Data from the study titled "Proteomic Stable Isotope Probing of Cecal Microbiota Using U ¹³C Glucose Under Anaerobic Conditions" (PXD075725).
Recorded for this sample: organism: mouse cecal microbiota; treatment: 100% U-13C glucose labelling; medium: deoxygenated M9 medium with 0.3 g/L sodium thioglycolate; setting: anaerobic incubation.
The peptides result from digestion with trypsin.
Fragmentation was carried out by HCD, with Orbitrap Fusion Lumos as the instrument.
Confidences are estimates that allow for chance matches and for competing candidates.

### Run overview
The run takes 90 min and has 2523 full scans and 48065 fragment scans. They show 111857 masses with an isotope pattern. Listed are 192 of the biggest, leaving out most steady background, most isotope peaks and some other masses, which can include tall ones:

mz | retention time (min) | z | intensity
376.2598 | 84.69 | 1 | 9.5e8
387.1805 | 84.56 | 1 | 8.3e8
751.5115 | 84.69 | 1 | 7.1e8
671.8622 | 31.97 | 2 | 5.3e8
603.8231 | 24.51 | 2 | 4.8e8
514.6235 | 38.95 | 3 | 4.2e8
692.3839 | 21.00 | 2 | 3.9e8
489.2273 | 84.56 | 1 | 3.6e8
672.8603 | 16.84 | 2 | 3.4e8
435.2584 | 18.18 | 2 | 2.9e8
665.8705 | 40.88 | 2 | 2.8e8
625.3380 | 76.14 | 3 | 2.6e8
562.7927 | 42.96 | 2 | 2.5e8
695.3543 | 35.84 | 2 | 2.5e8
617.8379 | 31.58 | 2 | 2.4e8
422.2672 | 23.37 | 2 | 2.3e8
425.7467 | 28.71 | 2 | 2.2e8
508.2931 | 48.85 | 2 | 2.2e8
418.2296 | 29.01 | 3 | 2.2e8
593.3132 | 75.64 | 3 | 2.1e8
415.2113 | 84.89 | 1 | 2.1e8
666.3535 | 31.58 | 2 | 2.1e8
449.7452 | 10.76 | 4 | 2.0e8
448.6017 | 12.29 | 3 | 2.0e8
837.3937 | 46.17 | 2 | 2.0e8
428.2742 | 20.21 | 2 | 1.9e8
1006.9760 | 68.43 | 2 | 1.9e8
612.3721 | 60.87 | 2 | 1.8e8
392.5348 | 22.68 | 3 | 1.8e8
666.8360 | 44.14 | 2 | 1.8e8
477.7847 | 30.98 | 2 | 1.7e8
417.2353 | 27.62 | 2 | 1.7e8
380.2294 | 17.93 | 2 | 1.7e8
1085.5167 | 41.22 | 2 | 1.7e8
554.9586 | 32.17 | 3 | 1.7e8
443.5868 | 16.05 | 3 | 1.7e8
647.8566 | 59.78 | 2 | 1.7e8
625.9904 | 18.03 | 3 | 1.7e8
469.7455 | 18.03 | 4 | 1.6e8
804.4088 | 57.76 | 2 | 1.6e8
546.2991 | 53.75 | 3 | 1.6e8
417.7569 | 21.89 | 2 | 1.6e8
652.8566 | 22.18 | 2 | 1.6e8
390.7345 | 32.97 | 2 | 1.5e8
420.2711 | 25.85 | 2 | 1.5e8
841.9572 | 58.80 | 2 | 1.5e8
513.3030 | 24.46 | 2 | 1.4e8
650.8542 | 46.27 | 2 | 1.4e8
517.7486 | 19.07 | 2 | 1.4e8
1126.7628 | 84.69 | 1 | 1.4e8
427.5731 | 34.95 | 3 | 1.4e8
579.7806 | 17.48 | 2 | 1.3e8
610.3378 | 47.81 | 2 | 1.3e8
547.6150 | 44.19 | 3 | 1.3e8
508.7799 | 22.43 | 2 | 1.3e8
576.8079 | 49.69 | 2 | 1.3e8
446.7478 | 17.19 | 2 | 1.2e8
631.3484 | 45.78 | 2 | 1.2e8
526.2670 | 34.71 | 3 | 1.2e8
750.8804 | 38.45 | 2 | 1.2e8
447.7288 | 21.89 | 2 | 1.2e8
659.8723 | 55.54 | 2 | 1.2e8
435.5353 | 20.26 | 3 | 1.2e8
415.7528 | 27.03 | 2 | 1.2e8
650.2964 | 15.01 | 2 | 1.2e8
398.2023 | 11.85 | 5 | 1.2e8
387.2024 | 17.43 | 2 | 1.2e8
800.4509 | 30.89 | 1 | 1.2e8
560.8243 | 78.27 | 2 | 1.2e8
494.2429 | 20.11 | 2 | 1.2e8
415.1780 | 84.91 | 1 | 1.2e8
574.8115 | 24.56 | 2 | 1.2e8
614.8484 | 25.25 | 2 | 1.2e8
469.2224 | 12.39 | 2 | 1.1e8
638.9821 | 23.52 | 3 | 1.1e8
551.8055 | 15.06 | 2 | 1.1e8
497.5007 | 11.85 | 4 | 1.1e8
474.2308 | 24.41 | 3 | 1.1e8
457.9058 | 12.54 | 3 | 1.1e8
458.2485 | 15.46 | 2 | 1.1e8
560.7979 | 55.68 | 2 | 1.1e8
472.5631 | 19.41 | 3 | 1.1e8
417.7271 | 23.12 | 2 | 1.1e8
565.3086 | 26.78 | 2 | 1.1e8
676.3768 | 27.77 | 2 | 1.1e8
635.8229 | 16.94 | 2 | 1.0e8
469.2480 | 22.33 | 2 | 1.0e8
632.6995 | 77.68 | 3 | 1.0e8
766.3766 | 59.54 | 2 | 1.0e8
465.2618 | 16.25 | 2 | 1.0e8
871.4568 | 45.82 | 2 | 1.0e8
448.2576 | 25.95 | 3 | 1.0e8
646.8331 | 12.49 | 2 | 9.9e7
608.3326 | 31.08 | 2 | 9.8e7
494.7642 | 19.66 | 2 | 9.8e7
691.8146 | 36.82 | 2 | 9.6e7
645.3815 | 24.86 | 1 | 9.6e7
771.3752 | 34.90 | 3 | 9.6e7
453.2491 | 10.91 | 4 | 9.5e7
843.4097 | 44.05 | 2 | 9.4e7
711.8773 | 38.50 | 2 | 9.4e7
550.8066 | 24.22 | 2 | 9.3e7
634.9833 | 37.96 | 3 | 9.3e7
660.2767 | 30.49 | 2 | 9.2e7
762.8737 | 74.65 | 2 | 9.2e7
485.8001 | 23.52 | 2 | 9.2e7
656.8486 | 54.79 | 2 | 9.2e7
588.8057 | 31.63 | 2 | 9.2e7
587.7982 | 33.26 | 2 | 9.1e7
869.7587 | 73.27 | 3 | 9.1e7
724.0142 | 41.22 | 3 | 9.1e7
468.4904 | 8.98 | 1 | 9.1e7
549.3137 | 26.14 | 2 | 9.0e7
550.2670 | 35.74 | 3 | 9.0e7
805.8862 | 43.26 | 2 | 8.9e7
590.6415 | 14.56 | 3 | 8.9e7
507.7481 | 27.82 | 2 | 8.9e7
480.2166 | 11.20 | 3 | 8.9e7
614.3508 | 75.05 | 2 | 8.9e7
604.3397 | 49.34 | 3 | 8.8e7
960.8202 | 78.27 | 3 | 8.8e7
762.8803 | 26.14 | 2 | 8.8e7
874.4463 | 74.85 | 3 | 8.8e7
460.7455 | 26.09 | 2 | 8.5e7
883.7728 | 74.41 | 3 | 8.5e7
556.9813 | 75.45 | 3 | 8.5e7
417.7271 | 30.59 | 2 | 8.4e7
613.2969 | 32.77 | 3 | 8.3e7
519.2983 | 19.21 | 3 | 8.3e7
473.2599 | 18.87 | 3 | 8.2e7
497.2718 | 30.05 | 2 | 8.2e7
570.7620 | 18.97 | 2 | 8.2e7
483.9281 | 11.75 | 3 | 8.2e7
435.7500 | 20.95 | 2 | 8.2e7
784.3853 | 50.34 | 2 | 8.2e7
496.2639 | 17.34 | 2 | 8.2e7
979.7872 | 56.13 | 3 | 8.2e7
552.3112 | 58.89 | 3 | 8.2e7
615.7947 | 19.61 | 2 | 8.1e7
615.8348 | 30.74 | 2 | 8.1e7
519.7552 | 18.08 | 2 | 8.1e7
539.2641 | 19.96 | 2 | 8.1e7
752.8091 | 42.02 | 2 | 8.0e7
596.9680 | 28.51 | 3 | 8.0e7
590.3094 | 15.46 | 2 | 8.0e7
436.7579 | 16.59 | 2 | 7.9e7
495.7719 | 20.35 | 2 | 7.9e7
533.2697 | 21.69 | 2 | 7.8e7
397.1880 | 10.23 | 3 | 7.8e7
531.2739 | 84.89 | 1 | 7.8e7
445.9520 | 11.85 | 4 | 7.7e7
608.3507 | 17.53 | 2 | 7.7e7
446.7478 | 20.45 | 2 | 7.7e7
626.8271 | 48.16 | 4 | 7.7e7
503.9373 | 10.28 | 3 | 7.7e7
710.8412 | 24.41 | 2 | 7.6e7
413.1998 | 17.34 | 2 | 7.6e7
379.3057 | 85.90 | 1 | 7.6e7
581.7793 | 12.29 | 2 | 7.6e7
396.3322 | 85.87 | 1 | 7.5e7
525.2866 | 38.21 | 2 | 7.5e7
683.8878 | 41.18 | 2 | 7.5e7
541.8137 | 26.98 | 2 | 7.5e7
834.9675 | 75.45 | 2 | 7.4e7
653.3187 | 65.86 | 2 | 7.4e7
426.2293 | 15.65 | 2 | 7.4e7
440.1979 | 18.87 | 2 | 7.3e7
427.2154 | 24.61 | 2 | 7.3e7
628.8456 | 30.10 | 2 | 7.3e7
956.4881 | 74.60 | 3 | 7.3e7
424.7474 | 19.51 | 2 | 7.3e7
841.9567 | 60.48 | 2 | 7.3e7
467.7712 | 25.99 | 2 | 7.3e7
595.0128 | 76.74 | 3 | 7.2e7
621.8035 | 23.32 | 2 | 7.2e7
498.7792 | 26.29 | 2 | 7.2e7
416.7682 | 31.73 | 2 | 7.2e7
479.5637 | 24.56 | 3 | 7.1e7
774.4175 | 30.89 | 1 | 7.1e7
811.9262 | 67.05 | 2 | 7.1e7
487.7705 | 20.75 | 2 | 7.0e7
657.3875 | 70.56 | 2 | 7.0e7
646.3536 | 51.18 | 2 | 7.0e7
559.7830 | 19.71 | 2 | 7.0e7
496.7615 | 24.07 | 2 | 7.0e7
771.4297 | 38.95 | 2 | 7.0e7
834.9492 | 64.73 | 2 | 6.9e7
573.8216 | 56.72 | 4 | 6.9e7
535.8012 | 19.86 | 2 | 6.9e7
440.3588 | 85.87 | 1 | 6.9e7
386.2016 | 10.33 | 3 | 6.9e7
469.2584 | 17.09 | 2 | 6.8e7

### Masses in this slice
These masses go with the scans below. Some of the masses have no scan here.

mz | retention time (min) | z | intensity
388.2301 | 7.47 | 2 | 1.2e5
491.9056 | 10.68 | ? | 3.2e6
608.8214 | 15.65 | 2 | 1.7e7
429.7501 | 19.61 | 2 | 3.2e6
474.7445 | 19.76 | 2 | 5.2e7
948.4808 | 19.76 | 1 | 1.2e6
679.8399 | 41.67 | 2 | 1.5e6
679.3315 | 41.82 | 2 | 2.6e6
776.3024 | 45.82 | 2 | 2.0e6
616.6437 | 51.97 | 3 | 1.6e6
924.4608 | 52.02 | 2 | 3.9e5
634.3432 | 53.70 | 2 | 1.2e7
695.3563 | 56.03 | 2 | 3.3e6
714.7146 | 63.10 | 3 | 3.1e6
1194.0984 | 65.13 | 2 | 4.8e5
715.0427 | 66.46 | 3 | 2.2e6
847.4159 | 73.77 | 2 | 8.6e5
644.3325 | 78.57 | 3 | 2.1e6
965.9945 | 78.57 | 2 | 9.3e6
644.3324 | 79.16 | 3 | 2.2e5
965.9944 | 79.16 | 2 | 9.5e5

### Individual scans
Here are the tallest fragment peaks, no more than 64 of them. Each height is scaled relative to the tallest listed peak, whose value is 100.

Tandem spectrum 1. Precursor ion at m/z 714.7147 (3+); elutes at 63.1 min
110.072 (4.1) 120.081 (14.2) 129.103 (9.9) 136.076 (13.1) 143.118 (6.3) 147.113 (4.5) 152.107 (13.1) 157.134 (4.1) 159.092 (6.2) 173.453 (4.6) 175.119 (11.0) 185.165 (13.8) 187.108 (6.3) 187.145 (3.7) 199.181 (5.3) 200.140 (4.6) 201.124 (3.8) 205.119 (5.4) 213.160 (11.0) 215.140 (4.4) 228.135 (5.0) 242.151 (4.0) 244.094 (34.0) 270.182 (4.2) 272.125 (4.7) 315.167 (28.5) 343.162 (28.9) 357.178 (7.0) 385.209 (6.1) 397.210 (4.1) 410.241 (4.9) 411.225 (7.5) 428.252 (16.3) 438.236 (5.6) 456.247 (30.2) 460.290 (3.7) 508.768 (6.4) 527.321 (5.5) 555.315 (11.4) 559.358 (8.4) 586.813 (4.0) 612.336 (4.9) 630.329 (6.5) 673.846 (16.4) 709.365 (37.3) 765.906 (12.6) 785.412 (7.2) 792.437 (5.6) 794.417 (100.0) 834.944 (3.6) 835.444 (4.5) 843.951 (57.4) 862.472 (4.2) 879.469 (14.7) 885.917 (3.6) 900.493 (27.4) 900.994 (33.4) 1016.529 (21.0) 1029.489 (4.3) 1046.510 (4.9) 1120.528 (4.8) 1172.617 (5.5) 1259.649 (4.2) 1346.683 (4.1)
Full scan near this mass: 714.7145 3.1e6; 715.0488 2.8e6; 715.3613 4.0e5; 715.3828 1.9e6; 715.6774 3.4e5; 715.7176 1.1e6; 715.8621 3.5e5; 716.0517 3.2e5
Hits:
1. AGDVLVGIASSGVHSNGFSLVR (prob. 99%)
Annotated peaks: {"y16++": 794.417, "y17++": 843.951, "y14++": 709.365, "b3+": 244.094, "y18++ 13C": 900.994, "b5+": 456.247, "b4+": 343.162, "a4+": 315.167, "y18++": 900.493, "y9+": 1016.529, "y13++": 673.846, "a5+": 428.252, "y8+": 879.469, "imm F": 120.081, "VL-CO internal": 185.165, "y15++": 765.906, "b6+": 555.315, "VL internal": 213.160, "y1+": 175.119, "y16-H2O++": 785.412, "y12++": 630.329, "y9++": 508.768, "GDVL internal": 385.209, "b5-H2O+": 438.236, "y7+": 792.437, "y11+": 1172.617, "a6+": 527.321, "b7+": 612.336, "GDV internal": 272.125, "y17-NH3++": 835.444, "y12+": 1259.649, "LVG internal": 270.182, "y13+": 1346.683, "imm H": 110.072, "y11++": 586.813, "GIA internal": 242.151, "SL internal": 201.124, "y17-H2O++": 834.944}

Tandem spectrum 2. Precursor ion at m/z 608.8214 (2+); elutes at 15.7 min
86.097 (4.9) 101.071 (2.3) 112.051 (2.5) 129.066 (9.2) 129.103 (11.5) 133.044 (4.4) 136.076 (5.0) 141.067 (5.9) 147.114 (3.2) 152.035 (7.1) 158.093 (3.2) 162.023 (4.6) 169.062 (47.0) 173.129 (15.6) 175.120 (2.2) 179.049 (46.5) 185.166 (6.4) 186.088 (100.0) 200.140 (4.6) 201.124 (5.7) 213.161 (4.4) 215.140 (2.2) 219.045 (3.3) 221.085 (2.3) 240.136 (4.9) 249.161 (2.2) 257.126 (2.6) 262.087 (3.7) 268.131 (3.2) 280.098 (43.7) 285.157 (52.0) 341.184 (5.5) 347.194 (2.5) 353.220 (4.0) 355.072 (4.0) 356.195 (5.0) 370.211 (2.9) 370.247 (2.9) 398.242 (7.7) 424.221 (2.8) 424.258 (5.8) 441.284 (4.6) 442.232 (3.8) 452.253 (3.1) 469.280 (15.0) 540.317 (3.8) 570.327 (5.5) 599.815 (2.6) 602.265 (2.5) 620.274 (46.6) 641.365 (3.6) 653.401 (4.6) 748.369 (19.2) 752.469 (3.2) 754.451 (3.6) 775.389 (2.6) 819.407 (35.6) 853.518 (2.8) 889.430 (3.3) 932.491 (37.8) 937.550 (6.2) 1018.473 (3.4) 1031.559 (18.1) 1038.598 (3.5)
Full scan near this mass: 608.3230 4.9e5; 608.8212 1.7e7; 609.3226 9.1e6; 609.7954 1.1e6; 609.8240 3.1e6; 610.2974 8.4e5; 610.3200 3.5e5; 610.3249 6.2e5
Hits:
1. GQVLAKPGSVTC[Carbamidomethyl] (prob. 99%)
Annotated peaks: {"b2+": 186.088, "b3+": 285.157, "b2-NH3+": 169.062, "y6+": 620.274, "y1+": 179.049, "y2+": 280.098, "y9+": 932.491, "y8+": 819.407, "y7+": 748.369, "y10+": 1031.559, "VT-CO internal": 173.129, "b5+": 469.280, "b4+": 398.242, "VL-CO internal": 185.166, "b10+": 937.550, "VT internal": 201.124, "PGSV internal": 341.184, "imm L/I": 86.097, "a5+": 441.284, "AK internal": 200.140, "VL internal": 213.161, "imm C(cam)": 133.044, "PGSVT internal": 442.232, "y2-H2O+": 262.087, "b11+": 1038.598, "b3-NH3+": 268.131, "a2+": 158.093, "b5-NH3+": 452.253, "KPGS internal": 370.211, "a4+": 370.247, "prec-H2O++": 599.815, "y6-H2O+": 602.265, "imm Q": 101.071}

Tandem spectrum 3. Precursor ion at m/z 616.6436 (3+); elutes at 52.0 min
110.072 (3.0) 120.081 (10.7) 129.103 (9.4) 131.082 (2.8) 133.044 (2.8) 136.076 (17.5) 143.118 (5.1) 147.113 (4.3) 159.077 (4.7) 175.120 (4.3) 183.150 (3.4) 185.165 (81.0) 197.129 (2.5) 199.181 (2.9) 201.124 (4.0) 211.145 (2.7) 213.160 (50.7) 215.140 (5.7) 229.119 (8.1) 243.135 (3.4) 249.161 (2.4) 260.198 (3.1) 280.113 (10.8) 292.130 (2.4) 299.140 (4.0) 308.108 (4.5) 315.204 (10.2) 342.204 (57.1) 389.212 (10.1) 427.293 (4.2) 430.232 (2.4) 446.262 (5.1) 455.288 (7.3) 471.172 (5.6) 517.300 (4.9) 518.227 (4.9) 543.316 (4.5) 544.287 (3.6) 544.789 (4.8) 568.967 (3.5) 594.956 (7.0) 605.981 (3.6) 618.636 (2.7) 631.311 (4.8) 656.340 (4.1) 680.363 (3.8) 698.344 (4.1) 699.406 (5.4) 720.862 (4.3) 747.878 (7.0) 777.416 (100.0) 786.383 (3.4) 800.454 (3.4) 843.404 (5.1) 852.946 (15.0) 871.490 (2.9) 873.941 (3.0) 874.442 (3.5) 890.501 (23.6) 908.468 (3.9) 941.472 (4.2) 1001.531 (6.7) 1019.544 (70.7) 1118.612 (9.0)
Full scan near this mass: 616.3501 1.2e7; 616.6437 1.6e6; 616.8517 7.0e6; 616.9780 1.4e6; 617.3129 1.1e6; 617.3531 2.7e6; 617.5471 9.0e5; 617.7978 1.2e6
Hits:
1. TGEYEHLFATGVIDPAK (prob. 90%)
Annotated peaks: {"imm Y": 136.076, "imm F": 120.081, "y3+": 315.204, "y1-H2O+": 129.103, "y10-NH3+": 1001.531, "y7+": 699.406, "b2+": 159.077, "y5+": 543.316, "y1+": 147.113, "y2-NH3+": 201.124, "y16++ 13C": 874.442, "y8+": 800.454, "imm H": 110.072, "y16++": 873.941, "y9+": 871.490, "a2+": 131.082, "y4+": 430.232}
Looks chimeric with: IVELPYAGELK (2+, m/z 616.35): b2+ 213.160, y2+ 260.198, b3+ 342.204, y4+ 446.262, b4+ 455.288, y5+ 517.300, y6+ 680.363, y7+ 777.416, y8+ 890.501, y9+ 1019.544, y10+ 1118.612

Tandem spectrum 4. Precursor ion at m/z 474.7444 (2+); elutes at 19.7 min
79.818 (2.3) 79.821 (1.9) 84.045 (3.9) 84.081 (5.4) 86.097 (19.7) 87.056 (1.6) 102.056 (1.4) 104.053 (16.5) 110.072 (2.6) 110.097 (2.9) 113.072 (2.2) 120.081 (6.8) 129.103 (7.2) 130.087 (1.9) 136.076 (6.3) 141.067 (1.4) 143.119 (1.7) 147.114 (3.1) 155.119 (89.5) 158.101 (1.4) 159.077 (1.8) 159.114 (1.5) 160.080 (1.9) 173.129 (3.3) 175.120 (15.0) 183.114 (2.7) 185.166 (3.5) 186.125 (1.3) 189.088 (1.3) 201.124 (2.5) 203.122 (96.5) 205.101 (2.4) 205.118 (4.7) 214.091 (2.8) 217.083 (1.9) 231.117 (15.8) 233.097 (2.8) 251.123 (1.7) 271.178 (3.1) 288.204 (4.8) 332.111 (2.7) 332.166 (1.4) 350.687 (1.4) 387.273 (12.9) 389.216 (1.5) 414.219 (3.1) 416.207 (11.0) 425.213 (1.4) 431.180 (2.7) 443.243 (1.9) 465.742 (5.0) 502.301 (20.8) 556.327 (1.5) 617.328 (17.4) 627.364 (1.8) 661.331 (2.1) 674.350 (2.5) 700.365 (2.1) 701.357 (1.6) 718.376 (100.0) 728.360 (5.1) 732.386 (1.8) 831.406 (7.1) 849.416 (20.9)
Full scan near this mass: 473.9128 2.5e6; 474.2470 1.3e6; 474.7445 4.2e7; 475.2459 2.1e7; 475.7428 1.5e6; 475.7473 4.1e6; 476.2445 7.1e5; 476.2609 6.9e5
Hits:
1. VTMDDVIR (prob. 99%)
Annotated peaks: {"y7+": 849.416, "y4+": 502.301, "imm L/I": 86.097, "y5+": 617.328, "imm M": 104.053, "y1+": 175.120, "y3+": 387.273, "y7-H2O++": 416.207, "y7-H2O+": 831.406, "prec-H2O++": 465.742, "y2+": 288.204, "a2+": 173.129, "y2-NH3+": 271.178, "b2-H2O+": 183.114, "b2+": 201.124, "b3+": 332.166, "y7++": 425.213}

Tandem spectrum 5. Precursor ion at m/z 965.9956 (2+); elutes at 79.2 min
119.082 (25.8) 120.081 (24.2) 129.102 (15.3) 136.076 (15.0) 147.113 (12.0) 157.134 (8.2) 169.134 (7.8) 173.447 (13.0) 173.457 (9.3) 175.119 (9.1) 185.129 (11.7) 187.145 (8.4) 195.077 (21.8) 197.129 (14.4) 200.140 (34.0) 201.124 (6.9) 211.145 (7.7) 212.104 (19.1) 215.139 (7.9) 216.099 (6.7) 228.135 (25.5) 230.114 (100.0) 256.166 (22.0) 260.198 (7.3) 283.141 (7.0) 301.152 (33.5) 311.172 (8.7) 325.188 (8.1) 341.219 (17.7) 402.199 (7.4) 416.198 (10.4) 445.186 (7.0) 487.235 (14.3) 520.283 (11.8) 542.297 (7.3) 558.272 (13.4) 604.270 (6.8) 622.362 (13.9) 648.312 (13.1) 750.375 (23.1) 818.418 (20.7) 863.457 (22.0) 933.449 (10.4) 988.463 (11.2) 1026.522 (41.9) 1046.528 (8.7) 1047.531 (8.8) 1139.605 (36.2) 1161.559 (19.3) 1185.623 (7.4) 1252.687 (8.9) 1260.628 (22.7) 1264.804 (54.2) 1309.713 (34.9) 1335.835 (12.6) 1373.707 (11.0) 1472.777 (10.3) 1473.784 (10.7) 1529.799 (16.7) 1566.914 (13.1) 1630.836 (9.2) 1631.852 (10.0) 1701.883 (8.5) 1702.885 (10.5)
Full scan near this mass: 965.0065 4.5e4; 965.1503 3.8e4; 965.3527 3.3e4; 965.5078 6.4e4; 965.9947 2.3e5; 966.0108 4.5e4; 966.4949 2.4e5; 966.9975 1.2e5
Hits:
1. TQATGYGLVYILN[Deamidated]EM[Oxidation]LK (prob. 90%)
Annotated peaks: {"b2+": 230.114, "y9+": 1139.605, "y11+": 1309.713, "b3+": 301.152, "b2-H2O+": 212.104, "y13+": 1529.799, "y1-H2O+": 129.102, "imm Y": 136.076, "y1+": 147.113, "y12+ 13C": 1473.784, "y15+ 13C": 1702.885, "y12+": 1472.777, "y14+ 13C": 1631.852, "y14+": 1630.836, "y10+": 1252.687, "y15+": 1701.883, "b4+": 402.199, "y2+": 260.198, "b3-H2O+": 283.141, "b6-H2O+": 604.270}

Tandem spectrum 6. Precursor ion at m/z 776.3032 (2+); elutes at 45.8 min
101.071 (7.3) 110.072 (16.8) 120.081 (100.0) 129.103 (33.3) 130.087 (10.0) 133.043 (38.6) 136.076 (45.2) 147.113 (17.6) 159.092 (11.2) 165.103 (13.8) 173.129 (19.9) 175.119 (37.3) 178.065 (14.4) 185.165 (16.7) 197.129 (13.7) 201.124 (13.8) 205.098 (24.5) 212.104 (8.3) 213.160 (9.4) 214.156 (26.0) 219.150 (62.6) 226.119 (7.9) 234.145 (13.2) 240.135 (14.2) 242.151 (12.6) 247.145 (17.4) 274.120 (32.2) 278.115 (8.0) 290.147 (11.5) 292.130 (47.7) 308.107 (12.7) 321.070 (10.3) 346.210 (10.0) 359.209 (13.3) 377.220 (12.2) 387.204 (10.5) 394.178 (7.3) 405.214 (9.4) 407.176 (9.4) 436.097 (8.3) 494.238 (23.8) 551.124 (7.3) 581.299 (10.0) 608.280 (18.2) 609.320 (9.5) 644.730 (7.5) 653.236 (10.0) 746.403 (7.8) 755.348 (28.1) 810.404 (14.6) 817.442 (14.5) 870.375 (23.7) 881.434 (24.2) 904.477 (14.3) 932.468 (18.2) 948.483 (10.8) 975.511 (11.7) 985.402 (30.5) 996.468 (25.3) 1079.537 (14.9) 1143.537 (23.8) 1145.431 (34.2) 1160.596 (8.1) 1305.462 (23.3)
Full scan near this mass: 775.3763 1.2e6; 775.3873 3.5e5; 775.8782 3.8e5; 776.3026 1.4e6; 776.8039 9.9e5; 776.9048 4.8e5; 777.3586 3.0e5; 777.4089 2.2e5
Hits:
1. VFC[Carbamidomethyl]C[Carbamidomethyl]DDFNGFDR (prob. 99%)
Annotated peaks: {"imm F": 120.081, "a2+": 219.150, "imm C(cam)": 133.043, "y1+": 175.119, "y9+": 1145.431, "y8+": 985.402, "y6+": 755.348, "y4+": 494.238, "y7+": 870.375, "y10+": 1305.462, "y5+": 608.280, "b2+": 247.145, "y2+": 290.147, "y10++": 653.236, "b3+": 407.176, "C[Carbamidomethyl]C[Carbamidomethyl]D internal": 436.097, "C[Carbamidomethyl]C[Carbamidomethyl]DD internal": 551.124}

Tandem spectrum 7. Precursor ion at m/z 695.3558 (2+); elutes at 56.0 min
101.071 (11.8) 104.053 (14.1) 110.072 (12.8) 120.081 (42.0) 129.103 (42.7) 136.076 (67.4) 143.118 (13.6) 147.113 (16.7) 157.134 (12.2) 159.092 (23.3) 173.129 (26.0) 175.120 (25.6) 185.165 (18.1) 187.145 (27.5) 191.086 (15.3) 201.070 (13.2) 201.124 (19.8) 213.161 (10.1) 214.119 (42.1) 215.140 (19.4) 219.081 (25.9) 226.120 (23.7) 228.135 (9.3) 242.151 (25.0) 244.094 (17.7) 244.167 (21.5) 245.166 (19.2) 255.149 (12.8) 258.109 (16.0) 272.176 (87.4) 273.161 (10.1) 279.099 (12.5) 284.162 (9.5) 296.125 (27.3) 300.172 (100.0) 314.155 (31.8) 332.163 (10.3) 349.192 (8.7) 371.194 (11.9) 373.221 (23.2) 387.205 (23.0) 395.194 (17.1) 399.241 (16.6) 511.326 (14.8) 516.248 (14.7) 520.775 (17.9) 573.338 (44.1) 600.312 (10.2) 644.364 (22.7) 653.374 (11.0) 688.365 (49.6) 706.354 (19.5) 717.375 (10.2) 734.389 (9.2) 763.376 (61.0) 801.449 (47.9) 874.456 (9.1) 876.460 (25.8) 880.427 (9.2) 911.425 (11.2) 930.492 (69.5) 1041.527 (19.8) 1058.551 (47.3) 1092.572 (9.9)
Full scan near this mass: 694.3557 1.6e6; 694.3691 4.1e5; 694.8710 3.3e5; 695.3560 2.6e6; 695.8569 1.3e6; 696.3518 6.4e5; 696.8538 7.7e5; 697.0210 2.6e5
Hits:
1. MSIQELDSLTPR (prob. 99%)
Annotated peaks: {"y2+": 272.176, "y8+": 930.492, "y6+": 688.365, "y7+": 801.449, "y9+": 1058.551, "y5+": 573.338, "b3-H2O+": 314.155, "b2+": 219.081, "y1+": 175.120, "y3+": 373.221, "y9-NH3+": 1041.527, "y9-H2O++": 520.775, "a2+": 191.086, "imm M": 104.053, "b2-H2O+": 201.070, "y2-NH3+": 255.149, "IQE internal": 371.194, "imm Q": 101.071, "b3+": 332.163}

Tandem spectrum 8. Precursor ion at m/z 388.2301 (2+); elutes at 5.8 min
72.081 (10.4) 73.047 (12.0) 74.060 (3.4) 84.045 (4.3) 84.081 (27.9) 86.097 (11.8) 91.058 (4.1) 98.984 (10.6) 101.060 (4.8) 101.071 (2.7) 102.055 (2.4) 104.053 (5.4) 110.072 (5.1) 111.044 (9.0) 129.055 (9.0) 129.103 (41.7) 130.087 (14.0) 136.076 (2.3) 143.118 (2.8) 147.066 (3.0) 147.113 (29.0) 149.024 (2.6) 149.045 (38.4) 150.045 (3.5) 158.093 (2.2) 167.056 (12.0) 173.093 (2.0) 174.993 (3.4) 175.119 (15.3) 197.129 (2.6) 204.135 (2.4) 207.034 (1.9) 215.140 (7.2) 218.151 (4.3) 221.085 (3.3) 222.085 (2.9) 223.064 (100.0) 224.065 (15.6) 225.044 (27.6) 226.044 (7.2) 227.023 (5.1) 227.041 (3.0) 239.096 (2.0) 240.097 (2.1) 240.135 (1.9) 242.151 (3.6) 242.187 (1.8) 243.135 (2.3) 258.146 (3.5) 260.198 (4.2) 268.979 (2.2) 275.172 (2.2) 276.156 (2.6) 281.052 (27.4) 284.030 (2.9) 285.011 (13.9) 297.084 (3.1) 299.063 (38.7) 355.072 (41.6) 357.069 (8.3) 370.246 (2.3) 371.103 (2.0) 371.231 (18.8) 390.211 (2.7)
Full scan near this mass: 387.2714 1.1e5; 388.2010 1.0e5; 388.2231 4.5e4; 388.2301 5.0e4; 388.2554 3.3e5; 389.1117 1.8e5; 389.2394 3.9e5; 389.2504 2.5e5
Hits: none found

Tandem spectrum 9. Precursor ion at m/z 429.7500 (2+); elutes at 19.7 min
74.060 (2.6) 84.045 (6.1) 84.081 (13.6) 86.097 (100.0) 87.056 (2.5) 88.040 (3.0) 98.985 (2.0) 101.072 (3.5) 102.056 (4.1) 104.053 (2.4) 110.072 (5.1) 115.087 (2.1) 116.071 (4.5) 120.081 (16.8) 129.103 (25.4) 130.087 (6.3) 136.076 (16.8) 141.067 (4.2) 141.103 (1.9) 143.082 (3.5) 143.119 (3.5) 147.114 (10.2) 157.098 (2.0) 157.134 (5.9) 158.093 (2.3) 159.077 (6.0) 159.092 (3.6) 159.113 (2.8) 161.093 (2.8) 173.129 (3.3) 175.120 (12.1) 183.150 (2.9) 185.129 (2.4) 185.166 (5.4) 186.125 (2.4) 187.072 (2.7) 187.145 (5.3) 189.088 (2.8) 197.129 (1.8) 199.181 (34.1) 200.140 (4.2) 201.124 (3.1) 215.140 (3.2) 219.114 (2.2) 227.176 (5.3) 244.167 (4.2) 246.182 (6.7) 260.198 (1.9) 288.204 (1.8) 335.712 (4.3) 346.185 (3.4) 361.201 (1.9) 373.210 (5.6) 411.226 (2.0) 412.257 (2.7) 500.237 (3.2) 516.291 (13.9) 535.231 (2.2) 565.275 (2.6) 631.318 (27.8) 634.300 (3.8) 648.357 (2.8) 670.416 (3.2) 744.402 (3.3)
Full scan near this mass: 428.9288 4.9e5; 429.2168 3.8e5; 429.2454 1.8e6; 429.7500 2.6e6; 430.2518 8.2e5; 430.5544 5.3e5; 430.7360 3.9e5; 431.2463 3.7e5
Hits: no confident match

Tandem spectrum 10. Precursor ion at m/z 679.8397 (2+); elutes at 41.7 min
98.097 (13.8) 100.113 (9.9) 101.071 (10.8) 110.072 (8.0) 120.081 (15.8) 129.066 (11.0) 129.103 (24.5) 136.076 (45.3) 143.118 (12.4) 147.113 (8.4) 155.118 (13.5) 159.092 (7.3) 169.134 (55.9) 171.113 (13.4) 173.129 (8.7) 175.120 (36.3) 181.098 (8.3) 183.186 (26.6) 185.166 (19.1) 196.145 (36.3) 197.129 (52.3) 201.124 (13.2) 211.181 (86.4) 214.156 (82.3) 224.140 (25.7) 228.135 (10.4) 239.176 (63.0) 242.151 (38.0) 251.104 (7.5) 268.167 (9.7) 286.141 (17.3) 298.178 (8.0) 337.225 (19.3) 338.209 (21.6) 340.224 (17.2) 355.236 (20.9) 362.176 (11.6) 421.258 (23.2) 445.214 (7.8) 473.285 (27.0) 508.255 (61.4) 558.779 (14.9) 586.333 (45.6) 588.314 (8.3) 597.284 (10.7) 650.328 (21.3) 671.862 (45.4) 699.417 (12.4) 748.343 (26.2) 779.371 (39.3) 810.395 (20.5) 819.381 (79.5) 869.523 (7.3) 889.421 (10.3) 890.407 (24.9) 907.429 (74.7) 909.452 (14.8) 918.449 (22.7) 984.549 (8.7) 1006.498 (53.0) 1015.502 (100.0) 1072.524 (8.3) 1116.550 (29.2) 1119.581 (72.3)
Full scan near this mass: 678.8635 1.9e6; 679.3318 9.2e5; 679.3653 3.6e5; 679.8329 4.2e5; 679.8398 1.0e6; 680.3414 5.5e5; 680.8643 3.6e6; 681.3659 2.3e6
Hits:
1. DMQDGLIPVTNR (prob. 80%)
Annotated peaks: {"y5+": 586.333, "y1+": 175.120, "y6+": 699.417, "imm Q": 101.071, "y9+": 984.549, "y8+": 869.523}

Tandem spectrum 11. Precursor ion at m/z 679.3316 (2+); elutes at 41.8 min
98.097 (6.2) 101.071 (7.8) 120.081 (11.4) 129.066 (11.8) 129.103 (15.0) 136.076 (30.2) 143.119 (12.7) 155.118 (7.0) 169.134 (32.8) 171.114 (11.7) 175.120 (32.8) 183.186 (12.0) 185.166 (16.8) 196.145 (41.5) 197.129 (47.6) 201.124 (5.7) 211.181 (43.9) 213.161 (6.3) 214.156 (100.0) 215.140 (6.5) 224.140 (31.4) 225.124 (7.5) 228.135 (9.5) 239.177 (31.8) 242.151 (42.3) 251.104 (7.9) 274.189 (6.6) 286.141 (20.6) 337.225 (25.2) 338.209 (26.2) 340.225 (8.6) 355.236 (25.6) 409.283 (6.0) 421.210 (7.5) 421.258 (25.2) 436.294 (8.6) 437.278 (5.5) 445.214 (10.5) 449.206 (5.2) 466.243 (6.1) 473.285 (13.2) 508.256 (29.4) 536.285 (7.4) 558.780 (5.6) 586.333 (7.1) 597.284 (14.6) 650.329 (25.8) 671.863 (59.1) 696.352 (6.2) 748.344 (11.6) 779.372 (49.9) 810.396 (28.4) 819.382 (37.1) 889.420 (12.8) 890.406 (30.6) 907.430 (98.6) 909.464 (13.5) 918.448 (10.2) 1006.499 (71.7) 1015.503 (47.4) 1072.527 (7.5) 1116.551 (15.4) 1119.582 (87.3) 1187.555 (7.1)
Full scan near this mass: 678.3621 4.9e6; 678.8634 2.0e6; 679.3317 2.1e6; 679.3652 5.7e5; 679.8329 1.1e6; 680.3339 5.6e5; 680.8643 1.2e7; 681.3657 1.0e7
Hits:
1. VADYVNVMYAGR (prob. 90%)
Annotated peaks: {"y1+": 175.120, "imm Y": 136.076, "y7+": 810.396, "b3+": 286.141, "y5+": 597.284, "y8+": 909.464, "a2+": 143.119, "b2+": 171.114, "a4+": 421.210, "y9+": 1072.527, "y10+": 1187.555, "y6+": 696.352, "y4+": 466.243, "b4+": 449.206}

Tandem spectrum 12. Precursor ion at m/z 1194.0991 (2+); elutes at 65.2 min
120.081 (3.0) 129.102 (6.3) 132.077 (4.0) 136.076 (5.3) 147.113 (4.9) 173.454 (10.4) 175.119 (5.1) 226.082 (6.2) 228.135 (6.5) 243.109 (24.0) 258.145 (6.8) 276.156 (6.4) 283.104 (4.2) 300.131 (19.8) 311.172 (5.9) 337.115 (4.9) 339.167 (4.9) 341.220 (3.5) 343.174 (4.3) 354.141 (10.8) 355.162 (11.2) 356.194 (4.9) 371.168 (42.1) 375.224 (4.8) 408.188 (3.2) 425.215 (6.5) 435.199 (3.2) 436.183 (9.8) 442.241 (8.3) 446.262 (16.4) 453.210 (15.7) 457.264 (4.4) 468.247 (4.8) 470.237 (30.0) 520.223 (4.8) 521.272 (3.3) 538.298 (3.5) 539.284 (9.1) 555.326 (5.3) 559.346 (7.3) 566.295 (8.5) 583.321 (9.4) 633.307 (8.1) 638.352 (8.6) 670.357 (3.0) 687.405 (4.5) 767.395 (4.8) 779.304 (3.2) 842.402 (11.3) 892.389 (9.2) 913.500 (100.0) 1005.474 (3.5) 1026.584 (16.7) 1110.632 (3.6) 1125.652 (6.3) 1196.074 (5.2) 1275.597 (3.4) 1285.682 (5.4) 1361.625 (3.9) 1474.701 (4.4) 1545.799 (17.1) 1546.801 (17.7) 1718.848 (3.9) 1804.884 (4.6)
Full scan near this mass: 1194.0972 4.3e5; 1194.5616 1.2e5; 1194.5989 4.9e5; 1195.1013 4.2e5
Hits:
1. NQGAVISGDPYC[Carbamidomethyl]VIPEQIAVEK (prob. 99%)
Annotated peaks: {"y8+": 913.500, "b4+": 371.168, "b5+": 470.237, "b2+": 243.109, "b3+": 300.131, "y13+ 13C": 1546.801, "y13+": 1545.799, "y9+": 1026.584, "y4+": 446.262, "b5-NH3+": 453.210, "b9+": 842.402, "PEQ internal": 355.162, "b4-NH3+": 354.141, "b6+": 583.321, "PEQIA internal": 539.284, "PEQIAV internal": 638.352, "b6-NH3+": 566.295, "a5+": 442.241, "PYC[Carbamidomethyl]VI internal": 633.307, "y5+": 559.346, "y2-H2O+": 258.145, "GAV internal": 228.135, "y2+": 276.156, "y10+": 1125.652, "y1-H2O+": 129.102, "b2-NH3+": 226.082, "y11+": 1285.682, "a6+": 555.326, "imm Y": 136.076, "QGAV internal": 356.194, "y1+": 147.113, "IPEQ internal": 468.247, "y3+": 375.224, "PYC[Carbamidomethyl]V internal": 520.223, "y16+": 1804.884, "y6+": 687.405, "b14+": 1474.701, "a4+": 343.174, "b3-NH3+": 283.104, "b13+": 1361.625, "GAVI internal": 341.220, "b7+": 670.357}

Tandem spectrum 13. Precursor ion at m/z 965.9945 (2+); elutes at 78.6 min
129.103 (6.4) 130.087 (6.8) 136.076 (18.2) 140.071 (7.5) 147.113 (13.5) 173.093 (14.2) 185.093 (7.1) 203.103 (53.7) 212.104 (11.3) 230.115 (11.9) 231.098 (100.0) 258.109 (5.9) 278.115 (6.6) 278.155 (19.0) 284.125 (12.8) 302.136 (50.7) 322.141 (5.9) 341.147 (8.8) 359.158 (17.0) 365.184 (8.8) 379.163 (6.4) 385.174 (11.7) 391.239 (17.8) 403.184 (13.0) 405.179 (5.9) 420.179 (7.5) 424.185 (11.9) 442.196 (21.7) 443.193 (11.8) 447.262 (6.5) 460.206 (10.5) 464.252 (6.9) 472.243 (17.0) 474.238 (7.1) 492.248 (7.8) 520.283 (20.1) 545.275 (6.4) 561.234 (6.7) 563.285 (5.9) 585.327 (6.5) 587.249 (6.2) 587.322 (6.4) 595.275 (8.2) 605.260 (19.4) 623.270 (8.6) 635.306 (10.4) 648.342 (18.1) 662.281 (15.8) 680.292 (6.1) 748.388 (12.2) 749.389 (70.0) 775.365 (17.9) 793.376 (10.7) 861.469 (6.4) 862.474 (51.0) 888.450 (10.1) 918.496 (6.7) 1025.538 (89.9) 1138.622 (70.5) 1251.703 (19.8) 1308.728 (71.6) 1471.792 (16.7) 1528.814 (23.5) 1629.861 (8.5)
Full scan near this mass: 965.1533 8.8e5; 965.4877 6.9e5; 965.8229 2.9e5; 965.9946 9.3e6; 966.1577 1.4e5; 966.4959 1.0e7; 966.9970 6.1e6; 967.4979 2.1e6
Hits:
1. TQ[Deamidated]ATGYGLVYILNEM[Oxidation]LK (prob. 98%)
Annotated peaks: {"b2+": 231.098, "y11+": 1308.728, "y9+": 1138.622, "a2+": 203.103, "b3+": 302.136, "y13+": 1528.814, "b5-H2O+": 442.196, "y8++": 520.283, "y10+": 1251.703, "b6-H2O+": 605.260, "imm Y": 136.076, "b8-H2O+": 775.365, "Q[Deamidated]ATG internal": 359.158, "y12+": 1471.792, "b7-H2O+": 662.281, "AT internal": 173.093, "y1+": 147.113, "b4+": 403.184, "b3-H2O+": 284.125, "ATG internal": 230.115, "b4-H2O+": 385.174, "ATG-H2O internal": 212.104, "b8+": 793.376, "b5+": 460.206, "b6+": 623.270, "y14+": 1629.861, "a6+": 595.275, "y1-NH3+": 130.087, "GYG internal": 278.115, "y1-H2O+": 129.103, "TGYG internal": 379.163, "b7+": 680.292, "TGY internal": 322.141}

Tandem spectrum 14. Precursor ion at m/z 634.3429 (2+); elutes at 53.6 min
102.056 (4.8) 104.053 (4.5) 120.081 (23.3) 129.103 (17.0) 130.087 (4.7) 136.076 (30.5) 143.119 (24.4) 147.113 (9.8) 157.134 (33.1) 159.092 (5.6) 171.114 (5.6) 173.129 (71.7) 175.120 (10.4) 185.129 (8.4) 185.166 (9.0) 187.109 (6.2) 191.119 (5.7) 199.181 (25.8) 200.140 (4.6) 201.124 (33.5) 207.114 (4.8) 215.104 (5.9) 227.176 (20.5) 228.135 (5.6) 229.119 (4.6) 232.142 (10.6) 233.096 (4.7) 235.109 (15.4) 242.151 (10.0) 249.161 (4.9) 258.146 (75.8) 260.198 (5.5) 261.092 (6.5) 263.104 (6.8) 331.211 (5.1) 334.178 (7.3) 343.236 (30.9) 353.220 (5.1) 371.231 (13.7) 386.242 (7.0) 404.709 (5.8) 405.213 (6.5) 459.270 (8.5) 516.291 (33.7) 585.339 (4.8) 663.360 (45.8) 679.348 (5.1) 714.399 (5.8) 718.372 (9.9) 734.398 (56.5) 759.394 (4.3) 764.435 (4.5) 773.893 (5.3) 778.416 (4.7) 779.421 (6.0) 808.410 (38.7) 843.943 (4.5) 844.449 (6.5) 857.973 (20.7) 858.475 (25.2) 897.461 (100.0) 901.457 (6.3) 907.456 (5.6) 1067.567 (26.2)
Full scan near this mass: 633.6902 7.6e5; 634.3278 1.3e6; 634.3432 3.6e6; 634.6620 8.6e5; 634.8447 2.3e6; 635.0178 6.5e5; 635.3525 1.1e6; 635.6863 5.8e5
Hits:
1. SLGIYAFGQVGR (prob. 99%)
Annotated peaks: {"y8+": 897.461, "b3+": 258.146, "a2+": 173.129, "y7+": 734.398, "y6+": 663.360, "y5+": 516.291, "b2+": 201.124, "a4+": 343.236, "imm Y": 136.076, "y10+": 1067.567, "LG-CO internal": 143.119, "imm F": 120.081, "YA internal": 235.109, "b4+": 371.231, "y2+": 232.142, "y1+": 175.120, "y4+": 459.270, "GIY internal": 334.178, "GIYA internal": 405.213, "LG internal": 171.114, "QV internal": 228.135, "y3+": 331.211, "b4-H2O+": 353.220, "YA-CO internal": 207.114, "QV-CO internal": 200.140}

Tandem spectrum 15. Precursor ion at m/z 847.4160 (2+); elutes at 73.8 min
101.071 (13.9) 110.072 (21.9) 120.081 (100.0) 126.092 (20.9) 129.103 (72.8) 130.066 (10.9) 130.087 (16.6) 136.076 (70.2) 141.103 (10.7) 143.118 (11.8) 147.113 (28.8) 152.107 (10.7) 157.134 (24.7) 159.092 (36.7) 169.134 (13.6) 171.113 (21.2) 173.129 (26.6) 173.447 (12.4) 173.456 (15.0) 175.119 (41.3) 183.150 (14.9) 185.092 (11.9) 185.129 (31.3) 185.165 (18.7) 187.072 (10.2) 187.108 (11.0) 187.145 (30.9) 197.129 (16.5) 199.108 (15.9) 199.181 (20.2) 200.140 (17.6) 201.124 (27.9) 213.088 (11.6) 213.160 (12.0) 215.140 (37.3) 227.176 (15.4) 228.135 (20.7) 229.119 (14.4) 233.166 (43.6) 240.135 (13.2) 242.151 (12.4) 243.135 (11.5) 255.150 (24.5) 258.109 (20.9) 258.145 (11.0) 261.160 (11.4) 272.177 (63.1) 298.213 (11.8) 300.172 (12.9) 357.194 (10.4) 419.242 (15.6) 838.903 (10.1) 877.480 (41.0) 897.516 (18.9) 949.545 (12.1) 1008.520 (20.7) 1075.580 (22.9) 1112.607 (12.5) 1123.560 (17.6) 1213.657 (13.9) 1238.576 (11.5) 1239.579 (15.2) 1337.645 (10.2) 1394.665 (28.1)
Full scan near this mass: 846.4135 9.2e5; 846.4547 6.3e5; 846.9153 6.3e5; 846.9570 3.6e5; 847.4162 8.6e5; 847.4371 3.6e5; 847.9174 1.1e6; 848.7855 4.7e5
Hits:
1. WIGVDDMPESIYLR (prob. 99%)
Annotated peaks: {"imm Y": 136.076, "a2+": 272.177, "y1+": 175.119, "y7+": 877.480, "imm W": 159.092, "y12+": 1394.665, "y8+": 1008.520, "y10+ 13C": 1239.579, "b2+": 300.172, "y10+": 1238.576, "b3+": 357.194, "y11+": 1337.645, "prec-NH3++": 838.903}

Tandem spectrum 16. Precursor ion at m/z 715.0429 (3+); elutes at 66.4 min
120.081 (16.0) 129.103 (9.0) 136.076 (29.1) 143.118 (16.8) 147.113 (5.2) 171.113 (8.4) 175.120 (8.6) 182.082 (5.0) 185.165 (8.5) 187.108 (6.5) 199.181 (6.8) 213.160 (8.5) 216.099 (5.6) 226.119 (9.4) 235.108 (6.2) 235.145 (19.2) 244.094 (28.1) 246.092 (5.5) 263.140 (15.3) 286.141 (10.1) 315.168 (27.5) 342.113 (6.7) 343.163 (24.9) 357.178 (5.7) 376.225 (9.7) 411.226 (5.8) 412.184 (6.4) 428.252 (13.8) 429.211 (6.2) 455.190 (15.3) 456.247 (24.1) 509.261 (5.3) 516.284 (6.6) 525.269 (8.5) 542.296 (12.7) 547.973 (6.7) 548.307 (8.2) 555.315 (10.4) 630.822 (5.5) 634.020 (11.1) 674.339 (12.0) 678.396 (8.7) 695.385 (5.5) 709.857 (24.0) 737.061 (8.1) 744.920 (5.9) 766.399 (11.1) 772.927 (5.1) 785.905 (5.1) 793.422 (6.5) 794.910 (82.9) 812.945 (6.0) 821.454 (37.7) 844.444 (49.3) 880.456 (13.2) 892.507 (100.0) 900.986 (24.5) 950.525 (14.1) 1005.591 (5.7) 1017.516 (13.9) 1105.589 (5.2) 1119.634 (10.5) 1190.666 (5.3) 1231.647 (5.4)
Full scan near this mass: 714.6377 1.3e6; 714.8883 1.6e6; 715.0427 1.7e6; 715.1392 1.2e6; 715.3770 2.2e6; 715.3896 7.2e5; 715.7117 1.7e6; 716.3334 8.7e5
Relative to scan 1, the neutral mass is about 0.98 Da heavier. The peaks in common include that scan's b3+, b4+, b5+, b6+ and y1+. Moved by the same mass, divided by the ion's charge: scan 1's y7+ to 793.422, y8+ to 880.456, y9+ to 1017.516, y9++ to 509.261, y12++ to 630.822.
Hits:
1. AGDVLVGIASSGVHSN[Deamidated]GFSLVR (prob. 98%)
Annotated peaks: {"y16++": 794.910, "y17++": 844.444, "b3+": 244.094, "a4+": 315.168, "b4+": 343.163, "y18++": 900.986, "b5+": 456.247, "y14++": 709.857, "GI-CO internal": 143.118, "imm F": 120.081, "y19++": 950.525, "y9+": 1017.516, "a5+": 428.252, "y8+": 880.456, "y13++": 674.339, "y19+++": 634.020, "y15++": 766.399, "b6+": 555.315, "y6+": 678.396, "y1+": 175.120, "VL-CO internal": 185.165, "VL internal": 213.160, "GI internal": 171.113, "y7+": 793.422, "FS internal": 235.108, "a3+": 216.099, "y12++": 630.822, "y9++": 509.261, "y16-H2O++": 785.905}

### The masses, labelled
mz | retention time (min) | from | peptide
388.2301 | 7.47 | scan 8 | unassigned
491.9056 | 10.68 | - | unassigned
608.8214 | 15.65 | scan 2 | GQVLAKPGSVTC[Carbamidomethyl]
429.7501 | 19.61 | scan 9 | unassigned
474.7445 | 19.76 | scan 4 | VTMDDVIR
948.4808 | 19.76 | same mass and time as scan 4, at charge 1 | VTMDDVIR
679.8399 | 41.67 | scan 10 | DMQDGLIPVTNR (uncertain)
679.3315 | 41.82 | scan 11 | VADYVNVMYAGR
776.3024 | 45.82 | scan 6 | VFC[Carbamidomethyl]C[Carbamidomethyl]DDFNGFDR
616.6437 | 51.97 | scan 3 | TGEYEHLFATGVIDPAK
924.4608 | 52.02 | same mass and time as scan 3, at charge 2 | TGEYEHLFATGVIDPAK
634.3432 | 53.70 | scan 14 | SLGIYAFGQVGR
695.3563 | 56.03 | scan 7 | MSIQELDSLTPR
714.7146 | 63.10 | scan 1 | AGDVLVGIASSGVHSNGFSLVR
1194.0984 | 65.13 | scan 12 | NQGAVISGDPYC[Carbamidomethyl]VIPEQIAVEK
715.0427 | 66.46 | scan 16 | AGDVLVGIASSGVHSN[Deamidated]GFSLVR
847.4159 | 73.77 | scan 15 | WIGVDDMPESIYLR
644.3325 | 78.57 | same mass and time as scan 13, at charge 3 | TQ[Deamidated]ATGYGLVYILNEM[Oxidation]LK
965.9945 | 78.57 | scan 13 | TQ[Deamidated]ATGYGLVYILNEM[Oxidation]LK
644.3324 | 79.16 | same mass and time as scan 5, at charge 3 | TQATGYGLVYILN[Deamidated]EM[Oxidation]LK
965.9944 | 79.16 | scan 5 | TQATGYGLVYILN[Deamidated]EM[Oxidation]LK